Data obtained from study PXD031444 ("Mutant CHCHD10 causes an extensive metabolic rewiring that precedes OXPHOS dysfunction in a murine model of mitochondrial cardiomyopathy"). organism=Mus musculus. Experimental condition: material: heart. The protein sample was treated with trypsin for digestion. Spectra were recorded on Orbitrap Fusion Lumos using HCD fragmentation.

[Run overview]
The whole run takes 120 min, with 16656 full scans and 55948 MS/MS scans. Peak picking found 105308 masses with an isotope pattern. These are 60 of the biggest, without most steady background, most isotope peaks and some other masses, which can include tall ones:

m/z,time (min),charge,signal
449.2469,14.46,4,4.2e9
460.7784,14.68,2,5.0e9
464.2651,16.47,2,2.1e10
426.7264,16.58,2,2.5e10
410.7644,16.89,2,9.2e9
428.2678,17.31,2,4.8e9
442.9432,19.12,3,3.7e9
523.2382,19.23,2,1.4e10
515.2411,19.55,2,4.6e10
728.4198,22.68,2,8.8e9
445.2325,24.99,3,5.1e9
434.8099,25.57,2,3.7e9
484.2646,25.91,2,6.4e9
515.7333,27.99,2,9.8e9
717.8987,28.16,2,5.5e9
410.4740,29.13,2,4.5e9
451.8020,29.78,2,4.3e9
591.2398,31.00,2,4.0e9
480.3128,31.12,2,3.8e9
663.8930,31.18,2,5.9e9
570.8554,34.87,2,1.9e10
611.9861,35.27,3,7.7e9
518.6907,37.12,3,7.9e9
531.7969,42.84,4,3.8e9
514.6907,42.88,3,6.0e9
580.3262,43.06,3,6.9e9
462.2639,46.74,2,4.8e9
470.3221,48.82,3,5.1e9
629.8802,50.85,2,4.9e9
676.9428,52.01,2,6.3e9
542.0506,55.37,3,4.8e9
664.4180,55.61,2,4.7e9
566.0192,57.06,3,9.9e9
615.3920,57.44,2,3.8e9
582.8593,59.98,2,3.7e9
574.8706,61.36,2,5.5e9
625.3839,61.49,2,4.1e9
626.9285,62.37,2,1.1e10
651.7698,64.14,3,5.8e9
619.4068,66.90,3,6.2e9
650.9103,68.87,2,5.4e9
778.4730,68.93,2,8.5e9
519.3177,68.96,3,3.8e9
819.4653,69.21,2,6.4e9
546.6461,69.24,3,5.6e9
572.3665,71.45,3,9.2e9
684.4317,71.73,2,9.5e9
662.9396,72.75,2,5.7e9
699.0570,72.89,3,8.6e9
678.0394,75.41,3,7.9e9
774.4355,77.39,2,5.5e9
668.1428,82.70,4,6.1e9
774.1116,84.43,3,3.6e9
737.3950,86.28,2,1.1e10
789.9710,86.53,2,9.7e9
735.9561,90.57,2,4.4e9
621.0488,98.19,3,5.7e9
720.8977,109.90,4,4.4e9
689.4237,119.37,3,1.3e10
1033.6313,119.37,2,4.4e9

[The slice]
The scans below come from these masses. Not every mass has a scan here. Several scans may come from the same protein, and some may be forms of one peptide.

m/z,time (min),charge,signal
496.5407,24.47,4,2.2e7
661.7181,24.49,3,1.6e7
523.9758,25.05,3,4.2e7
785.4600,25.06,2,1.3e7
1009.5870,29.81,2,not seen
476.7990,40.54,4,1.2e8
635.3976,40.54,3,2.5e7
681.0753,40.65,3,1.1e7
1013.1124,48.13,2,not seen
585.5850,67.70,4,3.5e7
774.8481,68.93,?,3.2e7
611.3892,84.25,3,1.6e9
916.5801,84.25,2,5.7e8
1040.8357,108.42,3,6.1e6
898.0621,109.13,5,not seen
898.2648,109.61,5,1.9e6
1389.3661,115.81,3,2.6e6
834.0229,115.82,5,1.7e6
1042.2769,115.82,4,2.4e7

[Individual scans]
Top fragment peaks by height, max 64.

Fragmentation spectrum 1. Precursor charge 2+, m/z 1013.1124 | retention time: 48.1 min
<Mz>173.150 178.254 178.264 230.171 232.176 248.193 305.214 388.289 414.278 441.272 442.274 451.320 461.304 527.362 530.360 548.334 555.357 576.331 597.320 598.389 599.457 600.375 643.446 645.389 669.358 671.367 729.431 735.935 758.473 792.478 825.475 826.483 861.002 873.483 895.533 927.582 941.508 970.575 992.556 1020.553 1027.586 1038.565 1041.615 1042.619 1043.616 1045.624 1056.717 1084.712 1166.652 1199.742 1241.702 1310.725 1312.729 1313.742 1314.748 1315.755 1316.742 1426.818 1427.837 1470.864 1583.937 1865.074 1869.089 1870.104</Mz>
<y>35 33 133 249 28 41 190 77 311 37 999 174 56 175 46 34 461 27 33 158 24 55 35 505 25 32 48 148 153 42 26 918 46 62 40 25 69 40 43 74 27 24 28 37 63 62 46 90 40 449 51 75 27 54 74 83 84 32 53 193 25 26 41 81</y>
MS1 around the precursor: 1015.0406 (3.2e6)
Peak annotations: b1 at 442.274, y4 at 826.483, int. PK[TMTpro]D at 645.389, b2 at 555.357, b5 at 1199.742, a1 at 414.278, y7 at 1470.864, whole tag at 305.214, a2 at 527.362, y1 at 451.320, y2 at 598.389, int. LPK[TMTpro]D at 758.473, y7++ at 735.935, b4 at 1084.712, int. PK[TMTpro]DPMF at 1020.553, y5 at 941.508, int. PK[TMTpro]DPM at 873.483, b5++ at 600.375, b7 at 1427.837, y3 at 729.431, a4 at 1056.717, int. PK[TMTpro] at 530.360, y8++ at 792.478, int. LPK[TMTpro] at 643.446, int. K[TMTpro]D at 548.334, y8 at 1583.937
Interpretation: [TMTpro]-HLPK[TMTpro]DPMFK[TMTpro] (near certain, 99%)
From: Citrate synthase, mitochondrial (Cs, Q9CZU6)

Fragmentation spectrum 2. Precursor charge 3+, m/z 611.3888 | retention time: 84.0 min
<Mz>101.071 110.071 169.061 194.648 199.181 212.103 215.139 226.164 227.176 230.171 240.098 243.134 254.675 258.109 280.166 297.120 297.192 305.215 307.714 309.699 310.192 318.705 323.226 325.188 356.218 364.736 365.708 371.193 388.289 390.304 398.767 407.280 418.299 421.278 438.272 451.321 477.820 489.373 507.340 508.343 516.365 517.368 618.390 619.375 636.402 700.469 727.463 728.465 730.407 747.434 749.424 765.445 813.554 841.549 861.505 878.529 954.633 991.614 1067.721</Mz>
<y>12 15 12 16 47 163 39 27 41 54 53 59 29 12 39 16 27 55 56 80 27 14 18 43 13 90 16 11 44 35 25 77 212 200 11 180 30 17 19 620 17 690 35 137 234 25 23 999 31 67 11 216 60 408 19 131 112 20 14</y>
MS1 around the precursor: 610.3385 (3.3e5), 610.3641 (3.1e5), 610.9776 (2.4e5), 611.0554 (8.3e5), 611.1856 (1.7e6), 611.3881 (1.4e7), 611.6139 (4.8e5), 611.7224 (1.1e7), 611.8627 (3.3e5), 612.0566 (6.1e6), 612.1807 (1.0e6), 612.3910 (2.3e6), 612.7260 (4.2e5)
Peak annotations: b4 at 728.465, b2 at 517.368, y2 at 508.343, b5 at 841.549, y3 at 636.402, y4 at 765.445, b1 at 418.299, y1 at 451.321, int. PN at 212.103, y3-NH3 at 619.375, y5 at 878.529, b6 at 954.633, y4-H2O at 747.434, a5 at 813.554, int. LE at 243.134, whole tag at 305.215, int. EQ-H2O at 240.098, int. IL-CO at 199.181, int. PNI at 325.188, int. IL at 227.176, int. LE-CO at 215.139, a1 at 390.304, y3-H2O at 618.390, y2++ at 254.675, y1++ at 226.164, y3-NH3++ at 310.192, a4 at 700.469, y6 at 991.614, y5-NH3 at 861.505, a2 at 489.373, y3++ at 318.705, b7 at 1067.721, int. LLE at 356.218, int. EQ at 258.109, immonium Q at 101.071, int. PNIL at 438.272, int. LEQ at 371.193
Interpretation: [TMTpro]-IVPNILLEQGK[TMTpro] (near certain, 99%)
From: Citrate synthase, mitochondrial (Cs, Q9CZU6)

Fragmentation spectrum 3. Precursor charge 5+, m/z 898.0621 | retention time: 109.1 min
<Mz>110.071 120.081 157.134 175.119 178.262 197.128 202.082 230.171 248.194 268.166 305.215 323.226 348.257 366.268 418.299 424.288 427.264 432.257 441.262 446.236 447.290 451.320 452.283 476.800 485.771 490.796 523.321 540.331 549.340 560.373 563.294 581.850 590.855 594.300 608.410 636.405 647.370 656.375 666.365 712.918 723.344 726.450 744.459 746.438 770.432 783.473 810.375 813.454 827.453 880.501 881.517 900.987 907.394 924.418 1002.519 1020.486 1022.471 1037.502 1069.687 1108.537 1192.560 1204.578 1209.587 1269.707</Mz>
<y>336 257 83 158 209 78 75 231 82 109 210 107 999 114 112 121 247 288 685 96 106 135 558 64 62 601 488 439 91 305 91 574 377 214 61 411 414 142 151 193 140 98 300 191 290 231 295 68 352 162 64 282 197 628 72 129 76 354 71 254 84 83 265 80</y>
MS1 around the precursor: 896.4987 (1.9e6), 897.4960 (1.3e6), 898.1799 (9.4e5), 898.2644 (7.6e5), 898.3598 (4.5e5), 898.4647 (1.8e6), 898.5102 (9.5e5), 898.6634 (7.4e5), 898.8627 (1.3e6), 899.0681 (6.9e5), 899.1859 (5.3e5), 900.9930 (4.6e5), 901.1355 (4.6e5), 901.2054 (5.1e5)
Peak annotations: a1 at 348.257, b6++ at 441.262, y8 at 924.418, b7++ at 490.796, b9-H2O++ at 581.850, b8++ at 540.331, b10-H2O++ at 647.370, b9++ at 590.855, y9 at 1037.502, b13++ at 827.453, immonium H at 110.071, b3 at 560.373, b5 at 744.459, y7 at 810.375, b12++ at 770.432, b6-H2O++ at 432.257, b14++ at 900.987, y11 at 1209.587, immonium F at 120.081, y10 at 1108.537, y5 at 594.300, whole tag at 305.215, y8-NH3 at 907.394, b11++ at 712.918, y1 at 175.119, b10++ at 656.375, y6 at 723.344, b2 at 447.290, b5-H2O at 726.450, int. PTNLH at 563.294, y11-NH3 at 1192.560, int. NS at 202.082, b6 at 881.517
Interpretation: [TMTpro]-AALPSHVVTMLDNFPTNLHPM[Oxidation]SQLSAAITALNSESNFAR (near certain, 99%)
From: Citrate synthase, mitochondrial (Cs, Q9CZU6)

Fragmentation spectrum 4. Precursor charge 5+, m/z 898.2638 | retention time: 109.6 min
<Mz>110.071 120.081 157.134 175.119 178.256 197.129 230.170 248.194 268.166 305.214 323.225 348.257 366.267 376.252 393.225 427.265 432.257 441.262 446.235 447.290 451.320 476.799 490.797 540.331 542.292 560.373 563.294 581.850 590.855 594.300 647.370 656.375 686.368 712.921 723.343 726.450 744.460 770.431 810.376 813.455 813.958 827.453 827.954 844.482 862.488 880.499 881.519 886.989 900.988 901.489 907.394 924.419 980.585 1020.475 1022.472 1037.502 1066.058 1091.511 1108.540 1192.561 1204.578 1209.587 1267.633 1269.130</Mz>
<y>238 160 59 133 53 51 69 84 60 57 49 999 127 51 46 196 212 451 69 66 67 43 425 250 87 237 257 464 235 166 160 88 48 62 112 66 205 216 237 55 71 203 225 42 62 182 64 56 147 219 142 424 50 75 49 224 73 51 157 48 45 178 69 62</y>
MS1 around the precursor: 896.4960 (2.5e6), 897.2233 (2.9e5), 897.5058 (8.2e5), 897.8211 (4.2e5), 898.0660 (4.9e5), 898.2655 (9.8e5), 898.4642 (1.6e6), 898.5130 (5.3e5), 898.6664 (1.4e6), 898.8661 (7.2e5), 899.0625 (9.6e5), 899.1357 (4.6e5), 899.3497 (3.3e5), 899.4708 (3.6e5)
Peak annotations: a1 at 348.257, b9-H2O++ at 581.850, b6++ at 441.262, b7++ at 490.797, y8 at 924.419, int. PTNLH at 563.294, b8++ at 540.331, immonium H at 110.071, b3 at 560.373, y7 at 810.376, b9++ at 590.855, b13++ iso1 at 827.954, y9 at 1037.502, b14++ iso1 at 901.489, b12++ at 770.431, b6-H2O++ at 432.257, b5 at 744.460, b13++ at 827.453, y11 at 1209.587, y5 at 594.300, b10-H2O++ at 647.370, immonium F at 120.081, y10 at 1108.540, b14++ at 900.988, y8-NH3 at 907.394, y1 at 175.119, y6 at 723.343, b10++ at 656.375, y9-NH3 at 1020.475, b5-H2O at 726.450, b2 at 447.290, b6 at 881.519, b11++ at 712.921, whole tag at 305.214, y10-NH3 at 1091.511, b1 at 376.252, b7 at 980.585, y11-NH3 at 1192.561, y3 at 393.225
Interpretation: [TMTpro]-AALPSHVVTMLDNFPTNLHPM[Oxidation]SQLSAAITALNSESNFAR at M+1 (likely, 80%); or [TMTpro]-AALPSHVVTMLDNFPTN[Deamidated]LHPM[Oxidation]SQLSAAITALNSESNFAR (long shot, 5%)
From: Citrate synthase, mitochondrial (Cs, Q9CZU6)

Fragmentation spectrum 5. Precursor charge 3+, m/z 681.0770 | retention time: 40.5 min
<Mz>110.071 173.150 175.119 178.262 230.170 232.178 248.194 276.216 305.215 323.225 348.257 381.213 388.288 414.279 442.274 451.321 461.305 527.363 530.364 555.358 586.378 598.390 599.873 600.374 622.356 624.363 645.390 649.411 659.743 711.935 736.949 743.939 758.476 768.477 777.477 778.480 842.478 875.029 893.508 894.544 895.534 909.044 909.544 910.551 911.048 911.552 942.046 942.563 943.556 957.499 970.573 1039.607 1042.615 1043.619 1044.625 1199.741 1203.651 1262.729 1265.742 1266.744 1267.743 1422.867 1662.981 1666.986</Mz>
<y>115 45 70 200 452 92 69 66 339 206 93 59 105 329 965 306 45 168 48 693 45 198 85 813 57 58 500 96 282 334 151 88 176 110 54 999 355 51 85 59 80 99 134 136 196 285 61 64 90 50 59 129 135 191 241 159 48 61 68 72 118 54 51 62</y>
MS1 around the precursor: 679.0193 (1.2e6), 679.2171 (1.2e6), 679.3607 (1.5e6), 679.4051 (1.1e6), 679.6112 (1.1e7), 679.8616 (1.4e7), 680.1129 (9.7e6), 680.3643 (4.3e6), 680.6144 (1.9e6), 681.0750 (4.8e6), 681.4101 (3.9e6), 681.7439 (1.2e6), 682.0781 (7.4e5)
Relative to scan 1, this peptide measures about 16.00 Da heavier. Recurring here: scan 1's b1, b2, b5, b5++, y1 and y2. Moved by the same mass, divided by the ion's charge: that scan's y4 to 842.478, y5 to 957.499, y7++ to 743.939.
Peak annotations: y4-CH4SO at 778.480, b1 at 442.274, b5++ at 600.374, b2 at 555.358, int. PK[TMTpro]D at 645.390, y4 at 842.478, whole tag at 305.215, y7-CH4SO++ at 711.935, a1 at 414.279, y1 at 451.321, precursor-CH4SO+++ at 659.743, y2 at 598.390, int. LPK[TMTpro]D at 758.476, a2 at 527.363, b5 at 1199.741, immonium H at 110.071, y7++ at 743.939, y5-CH4SO at 893.508, y7-CH4SO at 1422.867, y5 at 957.499
Interpretation: [TMTpro]-HLPK[TMTpro]DPM[Oxidation]FK[TMTpro] (near certain, 99%)
From: Citrate synthase, mitochondrial (Cs, Q9CZU6)

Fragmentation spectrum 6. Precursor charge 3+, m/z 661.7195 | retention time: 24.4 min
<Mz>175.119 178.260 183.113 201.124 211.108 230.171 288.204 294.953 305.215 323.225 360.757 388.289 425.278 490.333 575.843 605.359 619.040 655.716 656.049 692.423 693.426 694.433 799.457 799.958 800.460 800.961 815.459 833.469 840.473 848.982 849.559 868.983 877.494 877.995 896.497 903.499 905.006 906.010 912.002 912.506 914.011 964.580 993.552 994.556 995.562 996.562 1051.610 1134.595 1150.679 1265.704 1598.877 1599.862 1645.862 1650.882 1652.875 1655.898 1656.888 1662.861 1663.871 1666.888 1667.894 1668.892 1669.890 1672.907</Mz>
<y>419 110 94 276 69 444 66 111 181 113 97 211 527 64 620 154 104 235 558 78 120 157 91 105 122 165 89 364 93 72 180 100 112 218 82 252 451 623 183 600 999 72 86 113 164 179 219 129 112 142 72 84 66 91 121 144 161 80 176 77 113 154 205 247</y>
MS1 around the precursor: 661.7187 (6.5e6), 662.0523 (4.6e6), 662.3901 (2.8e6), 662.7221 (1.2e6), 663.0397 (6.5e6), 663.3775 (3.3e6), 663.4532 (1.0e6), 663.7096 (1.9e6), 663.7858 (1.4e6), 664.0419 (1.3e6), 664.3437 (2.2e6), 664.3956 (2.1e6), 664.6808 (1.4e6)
Peak annotations: y7++ at 575.843, precursor-NH3+++ at 656.049, y4++ at 425.278, y1 at 175.119, b5 at 833.469, a2 at 201.124, precursor-H2O+++ at 655.716, y6 at 1051.610, whole tag at 305.215, int. GK[TMTpro]D at 605.359, y8 at 1265.704, b8 at 1134.595, y7 at 1150.679, y3++ at 360.757, b5-H2O at 815.459, b11-NH3++ at 896.497, y5 at 964.580, b2-H2O at 211.108, y2 at 288.204
Interpretation: EVGK[TMTpro]DVSDEK[TMTpro]LR (near certain, 99%)
From: Citrate synthase, mitochondrial (Cs, Q9CZU6)

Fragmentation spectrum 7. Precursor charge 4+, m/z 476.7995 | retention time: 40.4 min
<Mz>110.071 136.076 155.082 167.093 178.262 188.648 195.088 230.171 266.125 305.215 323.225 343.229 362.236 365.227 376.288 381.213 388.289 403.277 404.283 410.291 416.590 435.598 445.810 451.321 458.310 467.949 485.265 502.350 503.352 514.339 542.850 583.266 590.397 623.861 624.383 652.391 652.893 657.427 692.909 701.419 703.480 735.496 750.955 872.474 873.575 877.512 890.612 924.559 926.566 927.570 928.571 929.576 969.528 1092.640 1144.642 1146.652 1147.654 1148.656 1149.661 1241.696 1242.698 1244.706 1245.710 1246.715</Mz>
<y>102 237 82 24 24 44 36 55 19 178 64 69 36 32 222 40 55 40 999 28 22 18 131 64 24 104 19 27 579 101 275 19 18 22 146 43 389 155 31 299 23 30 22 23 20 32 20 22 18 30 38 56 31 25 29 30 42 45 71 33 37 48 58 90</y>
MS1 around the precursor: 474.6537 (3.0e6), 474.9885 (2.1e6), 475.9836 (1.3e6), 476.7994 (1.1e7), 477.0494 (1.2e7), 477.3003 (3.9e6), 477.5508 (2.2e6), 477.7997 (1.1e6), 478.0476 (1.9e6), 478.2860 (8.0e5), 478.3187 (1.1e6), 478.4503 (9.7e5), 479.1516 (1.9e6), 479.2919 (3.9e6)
Peak annotations: b1 at 404.283, b2 at 503.352, y9++ at 652.893, y10++ at 701.419, y7++ at 542.850, immonium Y at 136.076, a1 at 376.288, whole tag at 305.215, b4 at 657.427, y8++ at 624.383, y5++ at 445.810, y10+++ at 467.949, immonium H at 110.071, y6++ at 514.339, int. PG at 155.082, y6+++ at 343.229, y1 at 451.321, y7+++ at 362.236, int. GH at 195.088, b6 at 877.512, y10-NH3++ at 692.909, y4++ at 410.291, int. GH-CO at 167.093, y3-NH3 at 703.480, y8+++ at 416.590, y11++ at 750.955, y5 at 890.612, int. PGYGHA at 583.266, int. GHA at 266.125, y9+++ at 435.598, y2-NH3 at 590.397
Interpretation: [TMTpro]-VVPGYGHAVLRK[TMTpro] (near certain, 99%)
From: Citrate synthase, mitochondrial (Cs, Q9CZU6)

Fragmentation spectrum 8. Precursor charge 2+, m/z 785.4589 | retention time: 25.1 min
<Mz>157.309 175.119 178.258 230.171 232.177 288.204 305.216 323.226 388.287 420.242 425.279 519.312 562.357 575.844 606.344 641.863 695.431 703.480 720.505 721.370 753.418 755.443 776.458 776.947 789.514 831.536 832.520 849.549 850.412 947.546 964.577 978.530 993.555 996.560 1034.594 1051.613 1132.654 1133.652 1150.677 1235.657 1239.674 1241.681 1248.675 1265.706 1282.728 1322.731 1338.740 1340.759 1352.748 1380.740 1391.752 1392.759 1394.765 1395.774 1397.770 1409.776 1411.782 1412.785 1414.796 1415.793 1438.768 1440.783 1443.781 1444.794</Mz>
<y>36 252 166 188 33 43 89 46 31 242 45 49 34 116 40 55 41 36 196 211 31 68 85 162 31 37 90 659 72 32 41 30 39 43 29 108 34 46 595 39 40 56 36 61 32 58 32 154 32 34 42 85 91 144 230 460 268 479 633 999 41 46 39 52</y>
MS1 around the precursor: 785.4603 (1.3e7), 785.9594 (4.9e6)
Compared with scan 6, the neutral mass is about 413.23 Da lighter. Shared peaks include scan 6's y1, y2, y4++, y5, y6, y7 and y7++. Shifted by that mass: that scan's b5 to 420.242 (b1 here), b8 to 721.370 (b4 here).
Peak annotations: y4 at 849.549, y7 at 1150.677, y1 at 175.119, b1 at 420.242, b4 at 721.370, y3 at 720.505, precursor-NH3++ at 776.947, y7++ at 575.844, y6 at 1051.613, y4-NH3 at 832.520, whole tag at 305.216, precursor-H2O++ at 776.458, b5 at 850.412, b6++ at 641.863, b2 at 519.312, y7-NH3 at 1133.652, y4++ at 425.279, y2 at 288.204, y5 at 964.577, b3 at 606.344, y4-H2O at 831.536, y3-NH3 at 703.480, int. EK[TMTpro] at 562.357, b6 at 1282.728, y5-NH3 at 947.546
Interpretation: [TMTpro]-DVSDEK[TMTpro]LR (near certain, 99%)
From: Citrate synthase, mitochondrial (Cs, Q9CZU6)

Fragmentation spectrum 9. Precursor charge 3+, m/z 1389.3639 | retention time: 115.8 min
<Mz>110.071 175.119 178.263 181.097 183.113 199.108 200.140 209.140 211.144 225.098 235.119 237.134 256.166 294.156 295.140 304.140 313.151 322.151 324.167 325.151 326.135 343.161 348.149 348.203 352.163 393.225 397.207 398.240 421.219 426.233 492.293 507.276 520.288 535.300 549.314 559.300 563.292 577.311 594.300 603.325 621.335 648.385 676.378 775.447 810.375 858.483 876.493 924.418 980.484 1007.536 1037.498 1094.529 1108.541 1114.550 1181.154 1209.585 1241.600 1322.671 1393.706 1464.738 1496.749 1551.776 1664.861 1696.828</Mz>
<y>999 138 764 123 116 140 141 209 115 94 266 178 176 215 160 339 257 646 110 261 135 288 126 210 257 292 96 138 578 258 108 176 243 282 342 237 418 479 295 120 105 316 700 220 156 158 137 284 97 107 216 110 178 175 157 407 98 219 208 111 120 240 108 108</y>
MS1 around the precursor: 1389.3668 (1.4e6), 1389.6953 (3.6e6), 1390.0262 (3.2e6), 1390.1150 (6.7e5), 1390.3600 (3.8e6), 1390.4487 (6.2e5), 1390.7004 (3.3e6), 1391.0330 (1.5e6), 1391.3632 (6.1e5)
Compared with scan 3, this peptide measures about 320.20 Da lighter. The peaks in common include that scan's y1, y5, y7, y8, y9, y10 and y11.
Peak annotations: immonium H at 110.071, b7 at 676.378, int. PSH at 322.151, int. PSHV at 421.219, b6 at 577.311, int. PTNLH at 563.292, y11 at 1209.585, a6 at 549.314, int. PSH-H2O at 304.140, a7 at 648.385, y5 at 594.300, y3 at 393.225, int. LDN at 343.161, y8 at 924.418, int. HP at 235.119, int. PTNL at 426.233, int. PTN at 313.151, int. PSHVV at 520.288, y15 at 1551.776, b6-H2O at 559.300, b8 at 775.447, y12 at 1322.671, y9 at 1037.498, int. LHP at 348.203, int. HV-CO at 209.140, y13 at 1393.706, int. HV at 237.134, y10 at 1108.541, b3 at 256.166, y21-NH3++ at 1114.550, int. PTN-H2O at 295.140, b9-H2O at 858.483, y7 at 810.375, int. PT at 199.108, y1 at 175.119, b9 at 876.493, int. PT-H2O at 181.097, b14 at 1496.749, int. LP at 211.144, y14 at 1464.738, int. SHV at 324.167, y16 at 1664.861, b10 at 1007.536, int. PSHVVT at 621.335, int. SH at 225.098
Interpretation: AALPSHVVTMLDNFPTNLHPMSQLSAAITALNSESNFAR (near certain, 99%)
From: Citrate synthase, mitochondrial (Cs, Q9CZU6)

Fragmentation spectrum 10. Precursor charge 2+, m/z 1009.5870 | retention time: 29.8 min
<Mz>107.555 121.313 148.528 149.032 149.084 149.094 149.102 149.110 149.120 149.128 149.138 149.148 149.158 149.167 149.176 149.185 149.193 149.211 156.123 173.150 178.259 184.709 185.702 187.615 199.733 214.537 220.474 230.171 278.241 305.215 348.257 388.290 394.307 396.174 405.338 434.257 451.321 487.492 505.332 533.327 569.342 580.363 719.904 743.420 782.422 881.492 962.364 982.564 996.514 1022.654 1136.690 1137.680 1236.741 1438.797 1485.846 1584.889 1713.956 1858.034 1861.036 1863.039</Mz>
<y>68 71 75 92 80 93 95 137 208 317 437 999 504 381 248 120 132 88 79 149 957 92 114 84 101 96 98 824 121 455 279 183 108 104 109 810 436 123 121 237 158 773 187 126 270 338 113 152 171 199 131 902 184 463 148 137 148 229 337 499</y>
Peak annotations: b5 at 1137.680, b1 at 434.257, y2 at 580.363, b8 at 1438.797, whole tag at 305.215, y1 at 451.321, y5 at 881.492, y4 at 782.422, b2 at 533.327, b4 at 1022.654, b8++ at 719.904, b6 at 1236.741, y6 at 996.514, b5++ at 569.342, y8 at 1485.846, y9 at 1584.889, y8++ at 743.420, a2 at 505.332
Interpretation: [TMTpro]-EVGK[TMTpro]DVSDEK[TMTpro] (near certain, 99%)
From: Citrate synthase, mitochondrial (Cs, Q9CZU6)

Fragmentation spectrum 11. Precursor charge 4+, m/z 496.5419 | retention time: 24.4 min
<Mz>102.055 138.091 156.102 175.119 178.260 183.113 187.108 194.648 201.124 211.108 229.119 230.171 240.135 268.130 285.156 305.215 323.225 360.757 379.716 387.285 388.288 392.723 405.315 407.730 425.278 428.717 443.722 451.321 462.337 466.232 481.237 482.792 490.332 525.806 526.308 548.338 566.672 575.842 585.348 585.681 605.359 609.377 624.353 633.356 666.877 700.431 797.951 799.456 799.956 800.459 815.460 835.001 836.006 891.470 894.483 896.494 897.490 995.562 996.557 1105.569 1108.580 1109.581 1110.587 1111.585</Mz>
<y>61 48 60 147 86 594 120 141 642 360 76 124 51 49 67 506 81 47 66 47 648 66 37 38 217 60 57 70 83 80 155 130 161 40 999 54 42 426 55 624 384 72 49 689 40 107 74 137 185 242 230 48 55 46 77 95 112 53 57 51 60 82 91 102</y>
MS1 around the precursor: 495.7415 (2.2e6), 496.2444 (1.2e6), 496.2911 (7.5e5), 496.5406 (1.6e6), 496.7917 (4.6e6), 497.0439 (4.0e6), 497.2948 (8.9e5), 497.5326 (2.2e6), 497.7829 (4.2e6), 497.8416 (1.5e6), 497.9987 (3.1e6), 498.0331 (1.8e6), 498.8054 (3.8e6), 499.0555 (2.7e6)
Same neutral mass as scan 6, in a different charge state and at about the same time. The peaks in common include scan 6's y1, y3++, y4++ and y7++.
Peak annotations: y6++ at 526.308, y8++ at 633.356, a2 at 201.124, y10+++ at 585.681, whole tag at 305.215, y7++ at 575.842, int. GK[TMTpro]D at 605.359, b2-H2O at 211.108, b5-H2O at 815.460, y4++ at 425.278, int. GK[TMTpro] at 490.332, y1 at 175.119, y5++ at 482.792, int. VS at 187.108, b4-H2O at 700.431, int. GK[TMTpro]-CO at 462.337, b2 at 229.119, a1 at 102.055, int. K[TMTpro]D at 548.338, b3-H2O at 268.130, y8-H2O++ at 624.353, y3++ at 360.757, y9+++ at 566.672
Interpretation: EVGK[TMTpro]DVSDEK[TMTpro]LR (near certain, 99%)
From: Citrate synthase, mitochondrial (Cs, Q9CZU6)

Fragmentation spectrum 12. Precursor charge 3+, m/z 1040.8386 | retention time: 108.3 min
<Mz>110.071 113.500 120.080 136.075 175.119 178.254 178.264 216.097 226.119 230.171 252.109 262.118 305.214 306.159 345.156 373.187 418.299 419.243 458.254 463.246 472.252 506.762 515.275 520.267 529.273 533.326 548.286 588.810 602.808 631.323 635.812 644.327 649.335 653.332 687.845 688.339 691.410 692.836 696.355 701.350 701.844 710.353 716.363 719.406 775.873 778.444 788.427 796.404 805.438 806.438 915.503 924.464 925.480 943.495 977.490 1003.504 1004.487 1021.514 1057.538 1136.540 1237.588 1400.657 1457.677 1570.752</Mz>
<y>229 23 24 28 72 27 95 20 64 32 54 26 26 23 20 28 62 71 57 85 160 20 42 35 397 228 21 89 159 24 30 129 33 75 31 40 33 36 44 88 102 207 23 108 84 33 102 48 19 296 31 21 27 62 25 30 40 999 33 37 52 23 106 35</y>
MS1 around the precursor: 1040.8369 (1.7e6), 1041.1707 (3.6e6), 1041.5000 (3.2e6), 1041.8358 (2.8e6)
Peak annotations: y8 at 1021.514, b6++ at 529.273, b4 at 806.438, immonium H at 110.071, b2 at 533.326, b9++ at 710.353, b5++ at 472.252, b7++ at 602.808, b8-H2O++ at 644.327, b3 at 719.406, y12 at 1457.677, b4-H2O at 788.427, b9-NH3++ at 701.844, b9-H2O++ at 701.350, b5-H2O++ at 463.246, b10++ at 775.873, b8++ at 653.332, y1 at 175.119, y3 at 419.243, int. PQ at 226.119, b5 at 943.495, b1 at 418.299, int. HN at 252.109, y10 at 1237.588, y6 at 796.404, y8-NH3 at 1004.487, y9 at 1136.540, y13 at 1570.752, b6-H2O++ at 520.267, a3 at 691.410, y5 at 649.335, a4 at 778.444, b6 at 1057.538, a5 at 915.503, y8-H2O at 1003.504, int. PQF at 373.187, immonium Y at 136.075, b5-H2O at 925.480, whole tag at 305.214, int. NF at 262.118, y5-H2O at 631.323, immonium F at 120.080, int. PQFTEL at 716.363, y11 at 1400.657, y2 at 306.159, y4 at 548.286, y7 at 924.464, int. TN at 216.097
Interpretation: [TMTpro]-LDWSHNFTNMLGYTDPQFTELMR (near certain, 99%)
From: Citrate synthase, mitochondrial (Cs, Q9CZU6)

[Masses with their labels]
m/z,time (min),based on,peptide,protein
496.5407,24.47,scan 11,EVGK[TMTpro]DVSDEK[TMTpro]LR,Cs
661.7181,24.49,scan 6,EVGK[TMTpro]DVSDEK[TMTpro]LR,Cs
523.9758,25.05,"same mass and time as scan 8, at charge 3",[TMTpro]-DVSDEK[TMTpro]LR,Cs
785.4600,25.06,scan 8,[TMTpro]-DVSDEK[TMTpro]LR,Cs
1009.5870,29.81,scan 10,[TMTpro]-EVGK[TMTpro]DVSDEK[TMTpro],Cs
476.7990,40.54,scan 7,[TMTpro]-VVPGYGHAVLRK[TMTpro],Cs
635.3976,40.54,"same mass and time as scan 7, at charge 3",[TMTpro]-VVPGYGHAVLRK[TMTpro],Cs
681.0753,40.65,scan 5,[TMTpro]-HLPK[TMTpro]DPM[Oxidation]FK[TMTpro],Cs
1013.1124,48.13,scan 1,[TMTpro]-HLPK[TMTpro]DPMFK[TMTpro],Cs
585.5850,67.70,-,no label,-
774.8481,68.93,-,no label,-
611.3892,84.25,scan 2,[TMTpro]-IVPNILLEQGK[TMTpro],Cs
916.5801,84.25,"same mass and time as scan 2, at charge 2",[TMTpro]-IVPNILLEQGK[TMTpro],Cs
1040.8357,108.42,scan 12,[TMTpro]-LDWSHNFTNMLGYTDPQFTELMR,Cs
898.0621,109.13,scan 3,[TMTpro]-AALPSHVVTMLDNFPTNLHPM[Oxidation]SQLSAAITALNSESNFAR,Cs
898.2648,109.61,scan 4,[TMTpro]-AALPSHVVTMLDNFPTNLHPM[Oxidation]SQLSAAITALNSESNFAR at M+1 (modification uncertain),Cs
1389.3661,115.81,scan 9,AALPSHVVTMLDNFPTNLHPMSQLSAAITALNSESNFAR,Cs
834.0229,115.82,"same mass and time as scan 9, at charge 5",AALPSHVVTMLDNFPTNLHPMSQLSAAITALNSESNFAR,Cs
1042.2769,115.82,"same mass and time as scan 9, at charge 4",AALPSHVVTMLDNFPTNLHPMSQLSAAITALNSESNFAR,Cs

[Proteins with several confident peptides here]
- Scans 1, 2, 3, 4, 5, 6, 7, 8, 9, 10, 11 and 12: 8 peptides of Citrate synthase, mitochondrial (Cs, Q9CZU6). These scans cover residues 145-183, 234-256, 318-329, 341-352, 367-375 and 383-393 of its 464 residues.